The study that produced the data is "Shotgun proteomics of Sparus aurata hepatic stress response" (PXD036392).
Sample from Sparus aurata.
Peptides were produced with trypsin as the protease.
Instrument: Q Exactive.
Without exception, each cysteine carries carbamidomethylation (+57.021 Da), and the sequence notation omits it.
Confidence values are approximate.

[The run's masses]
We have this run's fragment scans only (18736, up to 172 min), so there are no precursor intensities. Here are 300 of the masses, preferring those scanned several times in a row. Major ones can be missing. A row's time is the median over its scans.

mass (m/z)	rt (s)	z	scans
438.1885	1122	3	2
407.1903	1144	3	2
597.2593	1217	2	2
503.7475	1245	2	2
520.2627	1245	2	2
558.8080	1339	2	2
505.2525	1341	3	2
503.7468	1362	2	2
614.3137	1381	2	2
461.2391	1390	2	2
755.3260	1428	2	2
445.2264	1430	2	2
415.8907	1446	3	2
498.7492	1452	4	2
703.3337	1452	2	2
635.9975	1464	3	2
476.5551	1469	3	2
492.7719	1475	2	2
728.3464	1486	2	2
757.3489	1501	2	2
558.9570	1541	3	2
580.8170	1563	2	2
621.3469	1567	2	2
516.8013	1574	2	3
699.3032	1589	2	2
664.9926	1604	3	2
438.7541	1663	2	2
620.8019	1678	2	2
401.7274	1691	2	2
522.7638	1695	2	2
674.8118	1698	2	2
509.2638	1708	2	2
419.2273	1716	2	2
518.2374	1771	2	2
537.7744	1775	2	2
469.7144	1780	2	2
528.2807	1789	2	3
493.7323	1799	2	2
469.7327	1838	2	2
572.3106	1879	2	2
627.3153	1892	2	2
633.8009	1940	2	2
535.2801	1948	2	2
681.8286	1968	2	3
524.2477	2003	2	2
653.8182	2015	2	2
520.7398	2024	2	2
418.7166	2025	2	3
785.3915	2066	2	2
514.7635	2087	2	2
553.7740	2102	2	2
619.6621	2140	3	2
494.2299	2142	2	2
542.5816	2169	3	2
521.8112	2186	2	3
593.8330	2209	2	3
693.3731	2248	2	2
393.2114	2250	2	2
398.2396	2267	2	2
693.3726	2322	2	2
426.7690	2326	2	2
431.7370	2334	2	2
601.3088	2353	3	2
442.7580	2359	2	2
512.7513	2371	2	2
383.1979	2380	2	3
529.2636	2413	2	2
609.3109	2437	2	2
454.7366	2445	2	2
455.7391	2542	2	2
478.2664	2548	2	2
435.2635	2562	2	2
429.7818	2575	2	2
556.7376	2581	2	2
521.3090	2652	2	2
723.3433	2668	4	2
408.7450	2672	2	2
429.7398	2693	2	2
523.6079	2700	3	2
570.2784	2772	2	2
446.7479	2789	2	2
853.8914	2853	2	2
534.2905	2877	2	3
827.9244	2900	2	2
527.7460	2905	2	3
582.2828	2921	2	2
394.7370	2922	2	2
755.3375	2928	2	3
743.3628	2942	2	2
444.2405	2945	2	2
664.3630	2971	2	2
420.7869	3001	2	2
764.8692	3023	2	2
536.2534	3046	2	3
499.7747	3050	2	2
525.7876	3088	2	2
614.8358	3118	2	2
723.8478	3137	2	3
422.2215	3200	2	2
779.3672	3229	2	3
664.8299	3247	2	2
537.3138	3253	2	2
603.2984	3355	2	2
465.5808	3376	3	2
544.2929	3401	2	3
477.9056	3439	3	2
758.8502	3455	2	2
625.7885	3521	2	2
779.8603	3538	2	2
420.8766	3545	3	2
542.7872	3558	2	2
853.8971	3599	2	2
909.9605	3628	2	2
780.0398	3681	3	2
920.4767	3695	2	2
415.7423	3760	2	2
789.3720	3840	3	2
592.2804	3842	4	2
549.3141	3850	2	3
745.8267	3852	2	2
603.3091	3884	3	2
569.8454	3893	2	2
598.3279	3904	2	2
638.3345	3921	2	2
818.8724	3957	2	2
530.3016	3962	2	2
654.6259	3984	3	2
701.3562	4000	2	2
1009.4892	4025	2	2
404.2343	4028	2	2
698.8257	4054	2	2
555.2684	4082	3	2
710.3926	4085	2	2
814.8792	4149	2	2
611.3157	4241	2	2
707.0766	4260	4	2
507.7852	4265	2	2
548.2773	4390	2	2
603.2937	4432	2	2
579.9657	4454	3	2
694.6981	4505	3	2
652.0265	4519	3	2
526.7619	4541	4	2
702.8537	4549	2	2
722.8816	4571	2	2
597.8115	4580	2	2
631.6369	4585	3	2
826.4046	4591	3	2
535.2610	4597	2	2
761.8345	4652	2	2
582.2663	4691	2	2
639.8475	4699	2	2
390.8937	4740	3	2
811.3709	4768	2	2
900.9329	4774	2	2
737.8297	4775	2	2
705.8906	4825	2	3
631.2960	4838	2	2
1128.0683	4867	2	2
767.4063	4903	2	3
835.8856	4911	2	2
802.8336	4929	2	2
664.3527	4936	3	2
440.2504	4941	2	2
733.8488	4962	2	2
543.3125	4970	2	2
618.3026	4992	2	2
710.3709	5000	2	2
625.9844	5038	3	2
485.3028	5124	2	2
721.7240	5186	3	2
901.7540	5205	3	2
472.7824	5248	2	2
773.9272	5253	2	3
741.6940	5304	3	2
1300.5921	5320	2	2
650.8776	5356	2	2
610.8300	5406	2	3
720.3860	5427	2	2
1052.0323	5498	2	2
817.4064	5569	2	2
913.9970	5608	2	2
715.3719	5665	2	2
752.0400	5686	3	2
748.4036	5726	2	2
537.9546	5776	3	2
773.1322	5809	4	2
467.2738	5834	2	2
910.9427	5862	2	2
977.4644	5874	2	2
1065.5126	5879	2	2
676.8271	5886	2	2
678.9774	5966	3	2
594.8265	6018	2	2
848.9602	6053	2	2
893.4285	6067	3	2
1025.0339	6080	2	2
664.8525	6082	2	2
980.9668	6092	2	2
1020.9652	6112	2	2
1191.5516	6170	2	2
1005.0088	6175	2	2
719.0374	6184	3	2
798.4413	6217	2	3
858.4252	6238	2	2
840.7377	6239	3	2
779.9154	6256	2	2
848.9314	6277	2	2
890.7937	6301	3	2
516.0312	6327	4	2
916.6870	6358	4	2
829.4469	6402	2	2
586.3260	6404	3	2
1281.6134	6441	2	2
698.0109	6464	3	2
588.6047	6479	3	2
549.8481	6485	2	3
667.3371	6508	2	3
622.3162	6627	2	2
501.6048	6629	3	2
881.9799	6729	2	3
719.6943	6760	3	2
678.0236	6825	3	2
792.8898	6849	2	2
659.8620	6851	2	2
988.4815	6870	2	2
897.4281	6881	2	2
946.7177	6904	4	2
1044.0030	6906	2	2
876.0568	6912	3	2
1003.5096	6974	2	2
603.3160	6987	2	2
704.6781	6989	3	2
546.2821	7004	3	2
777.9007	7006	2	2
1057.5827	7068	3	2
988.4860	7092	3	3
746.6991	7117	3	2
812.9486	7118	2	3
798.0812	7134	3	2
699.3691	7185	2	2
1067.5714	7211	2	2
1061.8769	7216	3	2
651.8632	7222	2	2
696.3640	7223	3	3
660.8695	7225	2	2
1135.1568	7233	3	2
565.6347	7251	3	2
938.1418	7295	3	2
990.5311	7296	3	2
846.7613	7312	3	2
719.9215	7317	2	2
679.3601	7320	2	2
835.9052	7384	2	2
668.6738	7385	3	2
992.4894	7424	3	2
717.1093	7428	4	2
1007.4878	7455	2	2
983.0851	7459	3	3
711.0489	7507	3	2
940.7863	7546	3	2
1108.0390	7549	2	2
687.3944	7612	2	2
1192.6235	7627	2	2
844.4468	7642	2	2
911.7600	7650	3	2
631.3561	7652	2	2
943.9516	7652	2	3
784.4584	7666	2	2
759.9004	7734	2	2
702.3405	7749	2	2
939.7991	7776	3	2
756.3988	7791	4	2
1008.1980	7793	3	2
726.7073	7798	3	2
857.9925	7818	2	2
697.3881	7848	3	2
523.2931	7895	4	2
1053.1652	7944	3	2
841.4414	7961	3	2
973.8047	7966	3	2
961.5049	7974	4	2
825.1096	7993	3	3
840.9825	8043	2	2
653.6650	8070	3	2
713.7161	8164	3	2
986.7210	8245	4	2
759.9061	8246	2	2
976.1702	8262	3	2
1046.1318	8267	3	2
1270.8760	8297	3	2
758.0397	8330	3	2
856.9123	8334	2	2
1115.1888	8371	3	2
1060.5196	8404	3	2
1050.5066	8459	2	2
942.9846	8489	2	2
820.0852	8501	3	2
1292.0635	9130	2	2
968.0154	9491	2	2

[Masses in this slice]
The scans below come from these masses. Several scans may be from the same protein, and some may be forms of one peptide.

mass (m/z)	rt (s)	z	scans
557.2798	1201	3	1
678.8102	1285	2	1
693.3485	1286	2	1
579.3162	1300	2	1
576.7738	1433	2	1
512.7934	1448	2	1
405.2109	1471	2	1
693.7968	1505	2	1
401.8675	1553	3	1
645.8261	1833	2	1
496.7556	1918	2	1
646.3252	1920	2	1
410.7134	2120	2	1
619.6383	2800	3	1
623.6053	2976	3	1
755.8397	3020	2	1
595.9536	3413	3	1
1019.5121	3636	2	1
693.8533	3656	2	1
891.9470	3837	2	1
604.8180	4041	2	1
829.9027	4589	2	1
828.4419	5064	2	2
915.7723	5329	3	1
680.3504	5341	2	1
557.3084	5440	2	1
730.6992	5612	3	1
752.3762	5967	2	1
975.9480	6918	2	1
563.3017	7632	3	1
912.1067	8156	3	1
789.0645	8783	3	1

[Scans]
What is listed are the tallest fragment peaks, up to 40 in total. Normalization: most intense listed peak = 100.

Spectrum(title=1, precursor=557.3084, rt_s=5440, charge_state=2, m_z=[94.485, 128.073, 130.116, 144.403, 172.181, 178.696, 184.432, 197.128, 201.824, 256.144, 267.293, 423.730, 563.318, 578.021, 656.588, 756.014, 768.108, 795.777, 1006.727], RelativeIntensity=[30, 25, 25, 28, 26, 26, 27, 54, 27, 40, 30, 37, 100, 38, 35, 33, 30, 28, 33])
Proposed peptides:
1) VPAPWPAFTK - high, 90%
Peak assignments: 197.128 (b2), 423.730 (y7++), 563.318 (y5)

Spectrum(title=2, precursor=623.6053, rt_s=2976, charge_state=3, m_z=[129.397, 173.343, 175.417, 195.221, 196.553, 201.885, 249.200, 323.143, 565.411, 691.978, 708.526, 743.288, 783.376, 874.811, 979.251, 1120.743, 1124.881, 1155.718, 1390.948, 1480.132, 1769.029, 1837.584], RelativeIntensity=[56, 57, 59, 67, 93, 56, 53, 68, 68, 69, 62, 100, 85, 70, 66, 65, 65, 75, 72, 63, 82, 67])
Proposed peptides:
1) GAGHPCYLDDPDTWHK - low, 60%
2) something else - low, 40%
Peak assignments: 323.143 (b4), 743.288 (b7), 783.376 (y6)

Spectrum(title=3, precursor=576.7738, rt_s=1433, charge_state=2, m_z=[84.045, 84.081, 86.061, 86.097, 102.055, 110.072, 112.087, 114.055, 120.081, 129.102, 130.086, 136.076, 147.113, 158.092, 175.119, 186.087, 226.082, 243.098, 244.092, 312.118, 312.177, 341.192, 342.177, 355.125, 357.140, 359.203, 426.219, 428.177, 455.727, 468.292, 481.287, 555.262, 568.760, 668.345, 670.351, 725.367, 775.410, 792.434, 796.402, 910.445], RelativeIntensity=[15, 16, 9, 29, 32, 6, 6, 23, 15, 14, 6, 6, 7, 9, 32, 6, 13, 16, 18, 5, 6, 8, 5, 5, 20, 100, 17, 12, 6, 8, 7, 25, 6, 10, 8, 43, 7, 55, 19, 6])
Proposed peptides:
1) [+42.0106]-AENAGLENHR - very high, 99%
Peak assignments: 84.045 (imm(E-H2O)), 86.061 (a1), 86.097 (imm(L/I)), 102.055 (imm(E)), 110.072 (imm(H)), 112.087 (imm(R-NH3)), 114.055 (b1), 158.092 (y1-NH3), 175.119 (y1), 186.087 (int. NA), 226.082 (int. EN-H2O), 243.098 (b2), 244.092 (int. EN), 312.177 (y2), 357.140 (b3), 426.219 (y3), 428.177 (b4), 455.727 (y8++), 555.262 (y4), 668.345 (y5), 725.367 (y6), 796.402 (y7), 910.445 (y8)

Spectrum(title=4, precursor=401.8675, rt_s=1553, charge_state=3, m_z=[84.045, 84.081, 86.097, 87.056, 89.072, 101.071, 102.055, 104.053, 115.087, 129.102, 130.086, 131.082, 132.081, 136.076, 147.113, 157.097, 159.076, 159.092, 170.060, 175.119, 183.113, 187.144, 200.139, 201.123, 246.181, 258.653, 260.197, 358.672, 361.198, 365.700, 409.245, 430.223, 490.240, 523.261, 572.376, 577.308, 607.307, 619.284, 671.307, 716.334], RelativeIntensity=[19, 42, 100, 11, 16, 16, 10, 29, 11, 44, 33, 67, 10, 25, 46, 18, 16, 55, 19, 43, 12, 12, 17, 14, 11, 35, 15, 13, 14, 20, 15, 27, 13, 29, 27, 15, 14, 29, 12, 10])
Proposed peptides:
1) SAWEVDQGRR - very high, 99%
Peak assignments: 84.045 (imm(E-H2O)), 101.071 (imm(Q)), 102.055 (imm(E)), 131.082 (a2), 159.076 (b2), 159.092 (imm(W)), 175.119 (y1), 258.653 (y4++), 365.700 (y6++), 430.223 (y7++), 523.261 (y8++)

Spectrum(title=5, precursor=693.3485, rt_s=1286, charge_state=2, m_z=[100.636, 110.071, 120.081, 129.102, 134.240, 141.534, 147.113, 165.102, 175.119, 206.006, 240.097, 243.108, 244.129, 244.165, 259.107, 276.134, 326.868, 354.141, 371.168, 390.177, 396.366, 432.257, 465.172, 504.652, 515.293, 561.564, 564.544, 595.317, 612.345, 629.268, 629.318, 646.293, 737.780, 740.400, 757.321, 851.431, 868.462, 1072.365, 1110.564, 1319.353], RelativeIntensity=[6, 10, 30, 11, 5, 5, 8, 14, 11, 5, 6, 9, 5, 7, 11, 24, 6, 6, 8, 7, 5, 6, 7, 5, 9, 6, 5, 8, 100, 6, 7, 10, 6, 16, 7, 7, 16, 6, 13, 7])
Proposed peptides:
1) FQNQQQPPTAAR - very high, 99%
Peak assignments: 120.081 (imm(F)), 175.119 (y1), 243.108 (int. QN), 244.129 (int. TAA), 259.107 (b2-NH3), 276.134 (b2), 371.168 (int. QNQ), 390.177 (b3), 515.293 (y5), 595.317 (y6-NH3), 612.345 (y6), 629.268 (b5-NH3), 646.293 (b5), 740.400 (y7), 757.321 (b6-NH3), 851.431 (y8-NH3), 868.462 (y8), 1110.564 (y10)

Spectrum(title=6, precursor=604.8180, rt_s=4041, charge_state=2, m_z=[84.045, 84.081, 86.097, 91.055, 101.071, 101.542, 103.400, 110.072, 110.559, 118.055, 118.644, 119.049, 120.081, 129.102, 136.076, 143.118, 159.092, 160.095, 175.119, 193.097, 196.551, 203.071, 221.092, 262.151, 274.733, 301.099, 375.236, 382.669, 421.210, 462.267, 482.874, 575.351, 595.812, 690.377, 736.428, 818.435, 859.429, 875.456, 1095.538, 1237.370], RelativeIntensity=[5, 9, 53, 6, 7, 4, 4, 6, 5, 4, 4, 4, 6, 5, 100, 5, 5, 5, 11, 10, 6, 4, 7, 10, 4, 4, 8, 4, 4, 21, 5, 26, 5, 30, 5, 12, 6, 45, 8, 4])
Proposed peptides:
1) LGYGQDLSLSR - very high, 99%
Peak assignments: 84.045 (imm(Q-NH3)), 86.097 (imm(L/I)), 101.071 (imm(Q)), 136.076 (imm(Y)), 143.118 (a2), 175.119 (y1), 193.097 (int. GY-CO), 221.092 (int. GY), 262.151 (y2), 375.236 (y3), 462.267 (y4), 575.351 (y5), 595.812 (parent-H2O++), 690.377 (y6), 818.435 (y7), 875.456 (y8), 1095.538 (y10)

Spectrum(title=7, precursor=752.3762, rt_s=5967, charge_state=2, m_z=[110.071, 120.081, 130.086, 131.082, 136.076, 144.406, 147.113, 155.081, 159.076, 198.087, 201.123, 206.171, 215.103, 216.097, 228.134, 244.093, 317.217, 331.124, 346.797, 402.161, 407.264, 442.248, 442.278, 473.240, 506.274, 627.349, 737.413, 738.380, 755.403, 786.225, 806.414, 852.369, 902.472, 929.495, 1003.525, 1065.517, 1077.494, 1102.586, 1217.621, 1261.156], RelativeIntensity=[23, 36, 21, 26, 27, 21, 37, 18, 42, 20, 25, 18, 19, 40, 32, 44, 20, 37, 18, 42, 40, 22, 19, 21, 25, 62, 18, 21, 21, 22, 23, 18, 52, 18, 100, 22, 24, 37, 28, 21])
Proposed peptides:
1) ASQDVTFQGYFIK - very high, 99%
Peak assignments: 120.081 (imm(F)), 130.086 (y1-NH3), 131.082 (a2), 136.076 (imm(Y)), 147.113 (y1), 159.076 (b2), 198.087 (int. SQ-H2O), 201.123 (int. VT), 215.103 (int. DV), 216.097 (int. SQ), 244.093 (int. QD), 331.124 (int. SQD), 402.161 (b4), 407.264 (y3), 627.349 (y5), 738.380 (y6-NH3), 755.403 (y6), 902.472 (y7), 1003.525 (y8), 1102.586 (y9), 1217.621 (y10)

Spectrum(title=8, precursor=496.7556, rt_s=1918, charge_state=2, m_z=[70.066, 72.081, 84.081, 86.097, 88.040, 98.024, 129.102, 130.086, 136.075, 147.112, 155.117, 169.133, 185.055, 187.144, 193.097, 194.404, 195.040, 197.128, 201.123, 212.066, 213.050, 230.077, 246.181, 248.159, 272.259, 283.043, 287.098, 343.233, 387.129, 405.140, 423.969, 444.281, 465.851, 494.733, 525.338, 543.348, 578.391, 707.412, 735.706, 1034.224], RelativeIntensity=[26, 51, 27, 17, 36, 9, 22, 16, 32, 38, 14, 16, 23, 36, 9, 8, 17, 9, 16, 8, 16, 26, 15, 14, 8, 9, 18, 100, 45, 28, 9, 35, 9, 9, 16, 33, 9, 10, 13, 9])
Proposed peptides:
1) DNGYVTPVK - very high, 99%
Peak assignments: 70.066 (imm(P)), 72.081 (imm(V)), 84.081 (imm(K-NH3)), 88.040 (a1), 129.102 (y1-H2O), 130.086 (y1-NH3), 136.075 (imm(Y)), 147.112 (y1), 169.133 (int. PV-CO), 197.128 (int. PV), 201.123 (int. VT), 212.066 (b2-H2O), 213.050 (b2-NH3), 230.077 (b2), 246.181 (y2), 287.098 (b3), 343.233 (y3), 444.281 (y4), 525.338 (y5-H2O), 543.348 (y5)

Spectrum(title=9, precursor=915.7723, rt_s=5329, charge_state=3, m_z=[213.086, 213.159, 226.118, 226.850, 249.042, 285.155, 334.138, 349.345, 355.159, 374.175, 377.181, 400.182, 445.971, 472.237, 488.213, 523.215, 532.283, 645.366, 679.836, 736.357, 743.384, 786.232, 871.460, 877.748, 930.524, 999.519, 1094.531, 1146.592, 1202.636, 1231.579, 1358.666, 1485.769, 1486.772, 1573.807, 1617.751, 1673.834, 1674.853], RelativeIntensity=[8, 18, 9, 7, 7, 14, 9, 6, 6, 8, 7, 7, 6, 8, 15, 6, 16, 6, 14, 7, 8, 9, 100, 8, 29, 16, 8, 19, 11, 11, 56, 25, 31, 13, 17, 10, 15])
Proposed peptides:
1) NGLDSAYSTYTSPWGTNPSQETIKK - high, 90%
Peak assignments: 285.155 (b3), 400.182 (b4), 743.384 (y13++), 930.524 (y8), 1094.531 (y19++), 1202.636 (y11), 1485.769 (y13), 1486.772 (y13 13C), 1673.834 (y15)
Another precursor seems to contribute: VIGSDPDFQPELAAAGSR (2+), giving 213.159 (b2), 472.237 (b5), 532.283 (y6), 645.366 (y7), 871.460 (y9), 999.519 (y10), 1146.592 (y11), 1358.666 (y13), 1617.751 (y16)

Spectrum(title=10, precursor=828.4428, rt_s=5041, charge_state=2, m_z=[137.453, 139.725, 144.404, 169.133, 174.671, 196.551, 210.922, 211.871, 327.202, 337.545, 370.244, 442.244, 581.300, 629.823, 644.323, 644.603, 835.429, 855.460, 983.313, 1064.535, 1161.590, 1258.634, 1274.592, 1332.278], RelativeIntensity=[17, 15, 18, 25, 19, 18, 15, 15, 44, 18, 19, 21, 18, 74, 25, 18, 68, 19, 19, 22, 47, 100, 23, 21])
Proposed peptides:
1) VLNAPPGTAPISFSER - high, 90%
Peak assignments: 327.202 (b3), 581.300 (y11++), 629.823 (y12++), 835.429 (y7), 1064.535 (y10), 1161.590 (y11), 1258.634 (y12)

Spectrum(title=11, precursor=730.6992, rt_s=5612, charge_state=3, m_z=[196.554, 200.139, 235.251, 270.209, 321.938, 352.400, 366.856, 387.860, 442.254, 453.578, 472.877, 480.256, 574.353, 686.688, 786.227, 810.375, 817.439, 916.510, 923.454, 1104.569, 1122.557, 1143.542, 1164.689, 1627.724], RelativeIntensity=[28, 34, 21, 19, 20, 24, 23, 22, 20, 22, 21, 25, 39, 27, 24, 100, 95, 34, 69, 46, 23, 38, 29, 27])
Proposed peptides:
1) VGSHVTGGDIYGMVNENSLIK - high, 90%
Peak assignments: 480.256 (b5), 574.353 (y5), 810.375 (b9), 817.439 (y7), 916.510 (y8), 923.454 (b10), 1104.569 (y10), 1143.542 (b12)

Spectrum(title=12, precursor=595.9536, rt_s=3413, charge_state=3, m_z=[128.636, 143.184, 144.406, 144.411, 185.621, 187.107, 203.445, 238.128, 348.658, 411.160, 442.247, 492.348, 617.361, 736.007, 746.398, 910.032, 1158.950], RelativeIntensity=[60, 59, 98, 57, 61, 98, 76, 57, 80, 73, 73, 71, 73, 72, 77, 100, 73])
Proposed peptides:
1) LHDAMAGAGTDEDTLIR - low, 60%
2) something else - low, 40%
Peak assignments: 348.658 (b7++), 617.361 (y5), 746.398 (y6)

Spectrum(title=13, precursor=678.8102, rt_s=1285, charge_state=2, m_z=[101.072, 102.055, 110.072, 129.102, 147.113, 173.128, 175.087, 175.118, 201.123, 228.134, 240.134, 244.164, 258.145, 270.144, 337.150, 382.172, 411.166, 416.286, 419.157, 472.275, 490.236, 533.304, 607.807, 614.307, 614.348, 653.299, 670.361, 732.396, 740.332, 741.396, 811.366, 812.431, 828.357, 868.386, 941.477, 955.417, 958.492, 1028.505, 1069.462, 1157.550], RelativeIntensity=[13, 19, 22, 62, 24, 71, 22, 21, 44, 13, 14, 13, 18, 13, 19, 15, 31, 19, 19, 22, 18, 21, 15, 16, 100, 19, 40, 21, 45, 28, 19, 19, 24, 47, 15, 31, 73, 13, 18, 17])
Proposed peptides:
1) SSLNSGASYSGNGR - very high, 98%
Peak assignments: 175.118 (y1), 270.144 (b3-H2O), 490.236 (y5), 653.299 (y6), 740.332 (y7), 811.366 (y8), 868.386 (y9), 955.417 (y10), 1069.462 (y11)
Another precursor seems to contribute: TVESEAAHGTVTR (2+), giving 201.123 (b2), 533.304 (y5), 670.361 (y6), 741.396 (y7), 812.431 (y8), 941.477 (y9), 1028.505 (y10), 1157.550 (y11)

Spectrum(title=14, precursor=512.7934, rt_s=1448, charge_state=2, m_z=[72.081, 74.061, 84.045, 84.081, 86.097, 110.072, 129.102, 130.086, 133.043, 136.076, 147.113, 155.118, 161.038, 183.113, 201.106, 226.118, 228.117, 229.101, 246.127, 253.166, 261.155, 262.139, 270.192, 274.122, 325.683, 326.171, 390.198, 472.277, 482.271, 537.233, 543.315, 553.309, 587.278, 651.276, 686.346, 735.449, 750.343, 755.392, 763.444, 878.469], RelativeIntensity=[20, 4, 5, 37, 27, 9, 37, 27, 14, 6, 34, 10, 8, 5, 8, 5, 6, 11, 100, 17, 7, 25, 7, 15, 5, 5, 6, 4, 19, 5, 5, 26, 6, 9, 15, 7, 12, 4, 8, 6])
Proposed peptides:
1) IRPDAPLDK - very high, 99%
Peak assignments: 84.081 (imm(K-NH3)), 86.097 (imm(L/I)), 129.102 (y1-H2O), 130.086 (y1-NH3), 147.113 (y1), 253.166 (b2-NH3), 262.139 (y2), 270.192 (b2), 325.683 (b6++), 326.171 (int. PLD), 472.277 (y4), 482.271 (b4), 543.315 (y5), 553.309 (b5), 735.449 (a7), 755.392 (y7), 763.444 (b7), 878.469 (b8)

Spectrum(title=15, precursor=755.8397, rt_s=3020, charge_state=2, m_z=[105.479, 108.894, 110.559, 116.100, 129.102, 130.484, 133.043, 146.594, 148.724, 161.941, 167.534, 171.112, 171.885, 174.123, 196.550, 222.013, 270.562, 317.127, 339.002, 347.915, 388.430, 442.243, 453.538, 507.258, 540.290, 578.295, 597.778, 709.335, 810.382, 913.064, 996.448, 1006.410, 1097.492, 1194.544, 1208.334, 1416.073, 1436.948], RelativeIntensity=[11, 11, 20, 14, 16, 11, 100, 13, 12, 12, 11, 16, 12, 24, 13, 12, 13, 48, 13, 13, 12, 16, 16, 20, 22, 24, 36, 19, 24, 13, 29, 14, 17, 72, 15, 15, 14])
Proposed peptides:
1) VGCPTGETMASCLK - very high, 99%
Peak assignments: 129.102 (a2), 133.043 (imm(C(cam))), 317.127 (b3), 507.258 (y4), 578.295 (y5), 597.778 (y11++), 709.335 (y6), 810.382 (y7), 996.448 (y9), 1097.492 (y10), 1194.544 (y11)

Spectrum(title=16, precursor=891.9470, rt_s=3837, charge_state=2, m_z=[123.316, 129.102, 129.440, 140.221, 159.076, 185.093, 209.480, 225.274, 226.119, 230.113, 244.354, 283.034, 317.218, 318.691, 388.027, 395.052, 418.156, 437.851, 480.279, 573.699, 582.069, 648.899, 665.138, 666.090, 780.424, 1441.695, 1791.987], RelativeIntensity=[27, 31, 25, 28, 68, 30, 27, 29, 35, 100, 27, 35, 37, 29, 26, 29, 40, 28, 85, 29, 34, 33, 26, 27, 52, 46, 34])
Proposed peptides:
1) SAALSSQDGSVGGSVYLGK - high, 90%
Peak assignments: 129.102 (y1-H2O), 159.076 (b2), 230.113 (b3), 317.218 (y3), 418.156 (int. SSQD), 480.279 (y4), 780.424 (y8)

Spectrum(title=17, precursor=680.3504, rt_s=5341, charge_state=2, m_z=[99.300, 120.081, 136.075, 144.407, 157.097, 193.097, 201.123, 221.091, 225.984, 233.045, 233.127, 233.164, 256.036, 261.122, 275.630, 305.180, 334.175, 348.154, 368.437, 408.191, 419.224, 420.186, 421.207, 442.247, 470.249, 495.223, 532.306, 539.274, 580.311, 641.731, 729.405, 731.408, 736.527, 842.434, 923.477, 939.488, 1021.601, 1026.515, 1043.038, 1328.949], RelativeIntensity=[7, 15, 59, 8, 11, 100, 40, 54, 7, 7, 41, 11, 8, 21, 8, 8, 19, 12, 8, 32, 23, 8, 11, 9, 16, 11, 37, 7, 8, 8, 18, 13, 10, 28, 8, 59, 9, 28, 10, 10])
Proposed peptides:
1) GYISPYFINSAK - very high, 99%
Peak assignments: 120.081 (imm(F)), 136.075 (imm(Y)), 193.097 (a2), 201.123 (y2-NH3), 221.091 (b2), 233.127 (int. PY-CO), 261.122 (int. PY), 305.180 (y3), 334.175 (b3), 348.154 (int. SPY), 408.191 (int. PYF), 419.224 (y4), 421.207 (b4), 470.249 (y8++), 495.223 (int. SPYF), 532.306 (y5), 842.434 (y7), 939.488 (y8), 1026.515 (y9)

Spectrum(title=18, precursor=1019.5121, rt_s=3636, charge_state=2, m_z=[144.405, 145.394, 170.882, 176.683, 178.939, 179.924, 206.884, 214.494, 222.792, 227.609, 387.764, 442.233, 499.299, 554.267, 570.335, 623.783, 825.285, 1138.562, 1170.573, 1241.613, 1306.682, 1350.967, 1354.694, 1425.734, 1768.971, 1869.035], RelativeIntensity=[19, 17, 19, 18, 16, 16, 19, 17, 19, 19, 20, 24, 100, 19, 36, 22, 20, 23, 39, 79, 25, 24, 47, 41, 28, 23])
Proposed peptides:
1) VQEANAALAEQEDVAPVQR - high, 90%
Peak assignments: 499.299 (y4), 570.335 (y5), 1170.573 (y10), 1241.613 (y11), 1354.694 (y12), 1425.734 (y13)

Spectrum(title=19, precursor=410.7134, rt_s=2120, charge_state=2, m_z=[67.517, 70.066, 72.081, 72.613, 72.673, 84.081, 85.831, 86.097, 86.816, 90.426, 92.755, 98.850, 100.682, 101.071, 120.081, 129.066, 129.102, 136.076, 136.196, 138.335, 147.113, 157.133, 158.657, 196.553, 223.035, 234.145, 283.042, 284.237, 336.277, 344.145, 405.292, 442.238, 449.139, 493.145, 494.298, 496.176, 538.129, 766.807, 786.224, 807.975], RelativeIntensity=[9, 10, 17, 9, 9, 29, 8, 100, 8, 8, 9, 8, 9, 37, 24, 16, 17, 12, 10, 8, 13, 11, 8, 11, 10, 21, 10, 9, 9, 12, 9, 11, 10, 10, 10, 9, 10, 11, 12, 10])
Proposed peptides: not identified

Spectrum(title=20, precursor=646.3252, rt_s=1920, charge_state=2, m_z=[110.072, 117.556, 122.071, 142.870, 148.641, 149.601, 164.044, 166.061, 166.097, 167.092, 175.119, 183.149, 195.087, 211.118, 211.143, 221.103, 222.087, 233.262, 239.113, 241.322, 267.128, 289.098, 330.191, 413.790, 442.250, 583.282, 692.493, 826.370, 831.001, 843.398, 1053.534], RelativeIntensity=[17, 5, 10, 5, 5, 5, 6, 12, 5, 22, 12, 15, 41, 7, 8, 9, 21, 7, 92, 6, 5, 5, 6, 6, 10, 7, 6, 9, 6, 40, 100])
Proposed peptides:
1) THPIPYTYGSR - high, 90%
Peak assignments: 110.072 (imm(H)), 175.119 (y1), 183.149 (int. PI-CO), 211.118 (a2), 211.143 (int. PI), 221.103 (b2-H2O), 239.113 (b2), 583.282 (y5), 826.370 (y7-NH3), 843.398 (y7), 1053.534 (y9)

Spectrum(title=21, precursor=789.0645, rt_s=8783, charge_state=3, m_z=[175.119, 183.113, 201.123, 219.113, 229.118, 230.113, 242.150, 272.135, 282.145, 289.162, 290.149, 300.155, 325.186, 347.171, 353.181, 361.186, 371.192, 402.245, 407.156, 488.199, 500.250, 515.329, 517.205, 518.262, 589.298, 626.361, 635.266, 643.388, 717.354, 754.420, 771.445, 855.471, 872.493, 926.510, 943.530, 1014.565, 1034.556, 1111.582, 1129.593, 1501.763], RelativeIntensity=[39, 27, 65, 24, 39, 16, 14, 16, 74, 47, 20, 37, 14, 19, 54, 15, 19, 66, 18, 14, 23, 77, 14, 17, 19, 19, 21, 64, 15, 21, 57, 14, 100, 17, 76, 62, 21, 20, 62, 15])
Proposed peptides:
1) EVAAFAQFGSDLDAATQQLLNR - very high, 99%
Peak assignments: 175.119 (y1), 201.123 (a2), 219.113 (int. AF), 229.118 (b2), 230.113 (int. TQ), 242.150 (int. QL), 272.135 (y2-NH3), 282.145 (b3-H2O), 289.162 (y2), 290.149 (int. AAF), 300.155 (b3), 347.171 (int. FAQ), 353.181 (b4-H2O), 361.186 (int. AAFA), 371.192 (b4), 402.245 (y3), 407.156 (int. FGSD), 500.250 (b5-H2O), 515.329 (y4), 518.262 (b5), 589.298 (b6), 626.361 (y5-NH3), 643.388 (y5), 717.354 (b7), 754.420 (y6-NH3), 771.445 (y6), 855.471 (y7-NH3), 872.493 (y7), 926.510 (y8-NH3), 943.530 (y8), 1014.565 (y9), 1111.582 (y10-H2O), 1129.593 (y10), 1501.763 (y14)

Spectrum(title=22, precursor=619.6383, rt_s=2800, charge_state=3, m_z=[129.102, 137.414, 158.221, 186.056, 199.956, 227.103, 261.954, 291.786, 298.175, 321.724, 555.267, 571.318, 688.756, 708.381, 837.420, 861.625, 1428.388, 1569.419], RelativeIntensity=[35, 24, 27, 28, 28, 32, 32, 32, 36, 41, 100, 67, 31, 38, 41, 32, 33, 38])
Proposed peptides:
1) AGHWTPEAAVEHPEAVR - low, 60%
2) something else - low, 40%
Peak assignments: 571.318 (y5), 708.381 (y6), 837.420 (y7)

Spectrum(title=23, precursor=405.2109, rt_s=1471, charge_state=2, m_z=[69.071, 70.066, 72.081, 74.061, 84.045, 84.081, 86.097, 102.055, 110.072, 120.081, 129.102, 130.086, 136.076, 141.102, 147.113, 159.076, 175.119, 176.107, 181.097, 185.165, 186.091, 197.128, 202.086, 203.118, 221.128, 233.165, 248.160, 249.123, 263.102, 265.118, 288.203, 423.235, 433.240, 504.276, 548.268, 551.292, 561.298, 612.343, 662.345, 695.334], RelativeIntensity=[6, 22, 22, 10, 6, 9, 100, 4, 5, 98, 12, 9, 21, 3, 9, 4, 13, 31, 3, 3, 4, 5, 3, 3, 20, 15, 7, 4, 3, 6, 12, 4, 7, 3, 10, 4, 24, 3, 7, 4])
Proposed peptides:
1) FTGSEIR - high, 85%
2) something else - very low, 15%
Peak assignments: 74.061 (imm(T)), 84.045 (imm(E-H2O)), 86.097 (imm(L/I)), 102.055 (imm(E)), 120.081 (imm(F)), 159.076 (int. TG), 175.119 (y1), 221.128 (a2), 249.123 (b2), 288.203 (y2), 504.276 (y4), 561.298 (y5), 662.345 (y6)

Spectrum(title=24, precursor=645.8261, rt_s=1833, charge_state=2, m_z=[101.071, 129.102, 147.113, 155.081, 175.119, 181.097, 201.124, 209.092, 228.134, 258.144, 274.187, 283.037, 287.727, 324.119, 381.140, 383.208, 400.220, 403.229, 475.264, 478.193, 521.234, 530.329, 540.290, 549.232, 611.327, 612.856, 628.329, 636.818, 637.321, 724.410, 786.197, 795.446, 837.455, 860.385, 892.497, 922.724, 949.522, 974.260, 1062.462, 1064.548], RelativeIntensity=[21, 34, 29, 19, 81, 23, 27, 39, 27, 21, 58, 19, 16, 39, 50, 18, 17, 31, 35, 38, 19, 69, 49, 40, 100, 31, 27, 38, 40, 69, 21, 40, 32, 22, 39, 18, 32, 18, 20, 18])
Proposed peptides:
1) EPDGPALAHEVR - very high, 99%
Peak assignments: 155.081 (int. GP), 175.119 (y1), 209.092 (b2-H2O), 274.187 (y2), 324.119 (b3-H2O), 381.140 (b4-H2O), 403.229 (y3), 475.264 (y9++), 478.193 (b5-H2O), 540.290 (y4), 549.232 (b6-H2O), 611.327 (y5), 636.818 (parent-H2O++), 637.321 (parent-H2O++ 13C), 724.410 (y6), 795.446 (y7), 892.497 (y8), 949.522 (y9), 1064.548 (y10)

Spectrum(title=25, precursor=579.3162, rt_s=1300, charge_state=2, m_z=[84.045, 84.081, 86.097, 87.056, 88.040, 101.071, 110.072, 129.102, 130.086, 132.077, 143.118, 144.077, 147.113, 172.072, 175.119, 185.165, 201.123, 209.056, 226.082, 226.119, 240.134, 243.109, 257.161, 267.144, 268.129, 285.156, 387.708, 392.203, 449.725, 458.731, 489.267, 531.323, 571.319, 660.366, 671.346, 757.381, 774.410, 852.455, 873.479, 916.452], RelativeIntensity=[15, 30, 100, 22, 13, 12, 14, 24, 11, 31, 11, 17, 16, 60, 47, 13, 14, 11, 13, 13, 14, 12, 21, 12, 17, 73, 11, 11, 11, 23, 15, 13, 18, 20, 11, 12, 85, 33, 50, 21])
Proposed peptides:
1) NGLVNEEVKR - very high, 99%
Peak assignments: 84.045 (imm(E-H2O)), 84.081 (imm(K-NH3)), 86.097 (imm(L/I)), 87.056 (a1), 144.077 (a2), 172.072 (b2), 175.119 (y1), 257.161 (a3), 267.144 (b3-H2O), 268.129 (b3-NH3), 285.156 (b3), 387.708 (y6++), 531.323 (y4), 660.366 (y5), 757.381 (y6-NH3), 774.410 (y6), 873.479 (y7)

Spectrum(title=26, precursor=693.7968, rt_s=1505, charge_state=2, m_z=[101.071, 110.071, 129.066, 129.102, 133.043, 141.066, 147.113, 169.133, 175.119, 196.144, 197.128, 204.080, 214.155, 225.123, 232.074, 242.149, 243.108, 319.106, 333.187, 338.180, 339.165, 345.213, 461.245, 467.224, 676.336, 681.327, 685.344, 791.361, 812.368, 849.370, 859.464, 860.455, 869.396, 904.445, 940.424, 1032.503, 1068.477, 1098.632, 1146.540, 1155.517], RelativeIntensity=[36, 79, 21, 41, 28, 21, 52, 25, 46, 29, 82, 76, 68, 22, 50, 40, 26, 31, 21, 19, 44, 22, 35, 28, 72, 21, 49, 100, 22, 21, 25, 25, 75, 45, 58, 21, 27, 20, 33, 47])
Proposed peptides:
1) CASQAGMNAYGTR - very high, 99%
Peak assignments: 101.071 (imm(Q)), 133.043 (a1), 175.119 (y1), 204.080 (a2), 232.074 (b2), 319.106 (b3), 333.187 (y3), 681.327 (y6), 812.368 (y7), 869.396 (y8), 940.424 (y9), 1068.477 (y10), 1155.517 (y11)

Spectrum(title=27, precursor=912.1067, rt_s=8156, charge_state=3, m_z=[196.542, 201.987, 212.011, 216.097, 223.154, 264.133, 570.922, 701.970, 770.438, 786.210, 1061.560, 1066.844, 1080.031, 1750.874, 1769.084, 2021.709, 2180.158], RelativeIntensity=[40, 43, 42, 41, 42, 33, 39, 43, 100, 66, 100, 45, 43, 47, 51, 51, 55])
Proposed peptides:
1) GSAAIDSAYSVYTSNWGSFPEQAVVK - low, 60%
2) something else - low, 40%
Peak assignments: 216.097 (b3), 770.438 (y7), 1061.560 (y10)

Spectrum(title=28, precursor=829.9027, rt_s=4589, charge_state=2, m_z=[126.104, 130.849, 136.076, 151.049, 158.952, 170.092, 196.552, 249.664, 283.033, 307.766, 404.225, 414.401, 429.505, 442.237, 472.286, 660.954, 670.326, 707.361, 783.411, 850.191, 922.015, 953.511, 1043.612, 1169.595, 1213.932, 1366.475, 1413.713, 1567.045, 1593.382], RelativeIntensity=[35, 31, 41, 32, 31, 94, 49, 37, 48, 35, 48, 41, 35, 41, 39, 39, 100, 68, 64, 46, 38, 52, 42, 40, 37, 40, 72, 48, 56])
Proposed peptides:
1) NMPFTDAVIHETQR - high, 90%
Peak assignments: 404.225 (y3), 670.326 (y5), 707.361 (y12++), 783.411 (y6), 953.511 (y8), 1169.595 (y10), 1413.713 (y12)

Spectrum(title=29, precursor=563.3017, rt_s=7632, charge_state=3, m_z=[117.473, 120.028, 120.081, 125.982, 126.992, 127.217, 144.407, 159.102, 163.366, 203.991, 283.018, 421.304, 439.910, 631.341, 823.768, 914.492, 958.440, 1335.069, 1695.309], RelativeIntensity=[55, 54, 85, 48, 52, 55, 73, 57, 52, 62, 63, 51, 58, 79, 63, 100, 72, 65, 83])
Proposed peptides: no reliable match

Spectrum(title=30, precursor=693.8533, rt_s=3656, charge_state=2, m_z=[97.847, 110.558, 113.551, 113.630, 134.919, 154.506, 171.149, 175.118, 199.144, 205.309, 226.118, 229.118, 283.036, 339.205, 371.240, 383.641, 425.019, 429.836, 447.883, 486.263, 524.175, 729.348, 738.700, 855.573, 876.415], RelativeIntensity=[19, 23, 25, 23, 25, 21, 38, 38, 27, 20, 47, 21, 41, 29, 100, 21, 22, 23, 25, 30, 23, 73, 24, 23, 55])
Proposed peptides:
1) VVSPQFGADDPVR - very high, 99%
Peak assignments: 171.149 (a2), 175.118 (y1), 199.144 (b2), 226.118 (int. PQ), 371.240 (y3), 486.263 (y4), 729.348 (y7), 876.415 (y8)

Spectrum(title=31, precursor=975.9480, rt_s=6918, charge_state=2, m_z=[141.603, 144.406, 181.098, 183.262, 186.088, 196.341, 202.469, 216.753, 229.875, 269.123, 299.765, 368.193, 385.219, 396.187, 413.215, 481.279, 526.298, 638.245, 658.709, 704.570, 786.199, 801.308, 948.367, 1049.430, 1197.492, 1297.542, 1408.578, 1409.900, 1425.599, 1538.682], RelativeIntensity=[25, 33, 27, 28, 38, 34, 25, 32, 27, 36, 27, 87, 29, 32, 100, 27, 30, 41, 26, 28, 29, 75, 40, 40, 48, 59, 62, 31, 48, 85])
Proposed peptides:
1) AGANVIQTFTFYCSEDK - high, 90%
Peak assignments: 186.088 (int. AN), 385.219 (a5), 396.187 (b5-NH3), 413.215 (b5), 526.298 (b6), 638.245 (y5), 801.308 (y6), 1049.430 (y8), 1297.542 (y10), 1408.578 (y11-NH3), 1425.599 (y11), 1538.682 (y12)

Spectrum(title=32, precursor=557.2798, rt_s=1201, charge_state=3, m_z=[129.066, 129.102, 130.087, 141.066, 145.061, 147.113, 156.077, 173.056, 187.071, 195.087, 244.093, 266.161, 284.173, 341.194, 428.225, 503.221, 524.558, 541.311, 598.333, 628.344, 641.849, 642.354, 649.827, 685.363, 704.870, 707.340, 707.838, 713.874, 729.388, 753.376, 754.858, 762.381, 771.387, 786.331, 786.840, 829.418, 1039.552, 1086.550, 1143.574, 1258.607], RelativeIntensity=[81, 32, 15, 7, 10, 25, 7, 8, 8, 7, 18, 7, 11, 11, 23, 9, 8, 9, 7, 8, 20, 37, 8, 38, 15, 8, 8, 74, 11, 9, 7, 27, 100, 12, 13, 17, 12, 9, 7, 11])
Proposed peptides:
1) GADGSSRPLGSGSISGHK - very high, 99%
Peak assignments: 129.066 (b2), 129.102 (y1-H2O), 130.087 (y1-NH3), 145.061 (int. GS), 147.113 (y1), 173.056 (int. DG), 187.071 (int. AD), 195.087 (int. GH), 244.093 (b3), 266.161 (y2-H2O), 284.173 (y2), 341.194 (y3), 428.225 (y4), 541.311 (y5), 598.333 (y12++), 628.344 (y6), 641.849 (y13++), 685.363 (y7), 704.870 (y15-H2O++), 713.874 (y15++), 762.381 (y16-H2O++), 771.387 (y16++), 829.418 (y9), 1039.552 (y11)

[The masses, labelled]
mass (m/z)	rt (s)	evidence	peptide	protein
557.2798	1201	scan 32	GADGSSRPLGSGSISGHK	tapbp.1
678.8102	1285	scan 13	SSLNSGASYSGNGR	STT3B
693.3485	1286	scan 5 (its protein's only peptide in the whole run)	FQNQQQPPTAAR	mRNA decay activator protein ZFP36 (A0A671XU42) (rests on one peptide)
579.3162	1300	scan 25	NGLVNEEVKR	RPN1
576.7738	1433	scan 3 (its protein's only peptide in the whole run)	[+42.0106]-AENAGLENHR	KPNA3 (rests on one peptide)
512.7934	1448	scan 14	IRPDAPLDK	Alcohol dehydrogenase 5-like (A0A671YHK2)
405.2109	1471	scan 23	FTGSEIR	UQCRC1
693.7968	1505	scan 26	CASQAGMNAYGTR	cnn2
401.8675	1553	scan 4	SAWEVDQGRR	ACADM
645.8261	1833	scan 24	EPDGPALAHEVR	SELENBP1
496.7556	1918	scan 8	DNGYVTPVK	CTSL
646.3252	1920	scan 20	THPIPYTYGSR	G6PD
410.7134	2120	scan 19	unlabelled	-
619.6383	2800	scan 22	AGHWTPEAAVEHPEAVR (uncertain)	a variant or close relative of Betaine--homocysteine S-methyltransferase 1-like (A0A671UZA2), if the peptide is right
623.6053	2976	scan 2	GAGHPCYLDDPDTWHK (uncertain)	ABHD14B, if the peptide is right
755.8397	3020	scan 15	VGCPTGETMASCLK	CEL
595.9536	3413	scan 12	LHDAMAGAGTDEDTLIR (uncertain)	anxa13, if the peptide is right
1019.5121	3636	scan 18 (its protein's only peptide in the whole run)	VQEANAALAEQEDVAPVQR	LLGL1 (rests on one peptide)
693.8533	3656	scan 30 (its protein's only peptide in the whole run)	VVSPQFGADDPVR	SCRN2 (rests on one peptide)
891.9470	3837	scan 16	SAALSSQDGSVGGSVYLGK	srprb
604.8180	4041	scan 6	LGYGQDLSLSR	Metalloendopeptidase (A0A671X9Q6)
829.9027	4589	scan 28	NMPFTDAVIHETQR	Uncharacterized protein (A0A671X3S2)
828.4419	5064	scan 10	VLNAPPGTAPISFSER	AGXT
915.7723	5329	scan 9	NGLDSAYSTYTSPWGTNPSQETIKK	CEL
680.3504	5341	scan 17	GYISPYFINSAK	HSPD1
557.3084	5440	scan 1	VPAPWPAFTK	CEL
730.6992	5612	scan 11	VGSHVTGGDIYGMVNENSLIK	ATP6V1A
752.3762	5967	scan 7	ASQDVTFQGYFIK	Uncharacterized protein (A0A671X3S2)
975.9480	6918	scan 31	AGANVIQTFTFYCSEDK	Betaine--homocysteine S-methyltransferase 1-like (A0A671UZA2)
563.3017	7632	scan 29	unlabelled	-
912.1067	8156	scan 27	GSAAIDSAYSVYTSNWGSFPEQAVVK (uncertain)	CEL, if the peptide is right
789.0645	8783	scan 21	EVAAFAQFGSDLDAATQQLLNR	ATP5F1A

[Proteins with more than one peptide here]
- Scans 7 and 28: 2 peptides of Uncharacterized protein (LOC115574503, A0A671X3S2). These scans cover residues 359-372 and 385-397 of its 507 residues.
- Scans 9 and 15: 2 peptides of Carboxylic ester hydrolase (CEL, A0A671YWI1). These scans cover residues 261-274 and 374-398 of its 576 residues.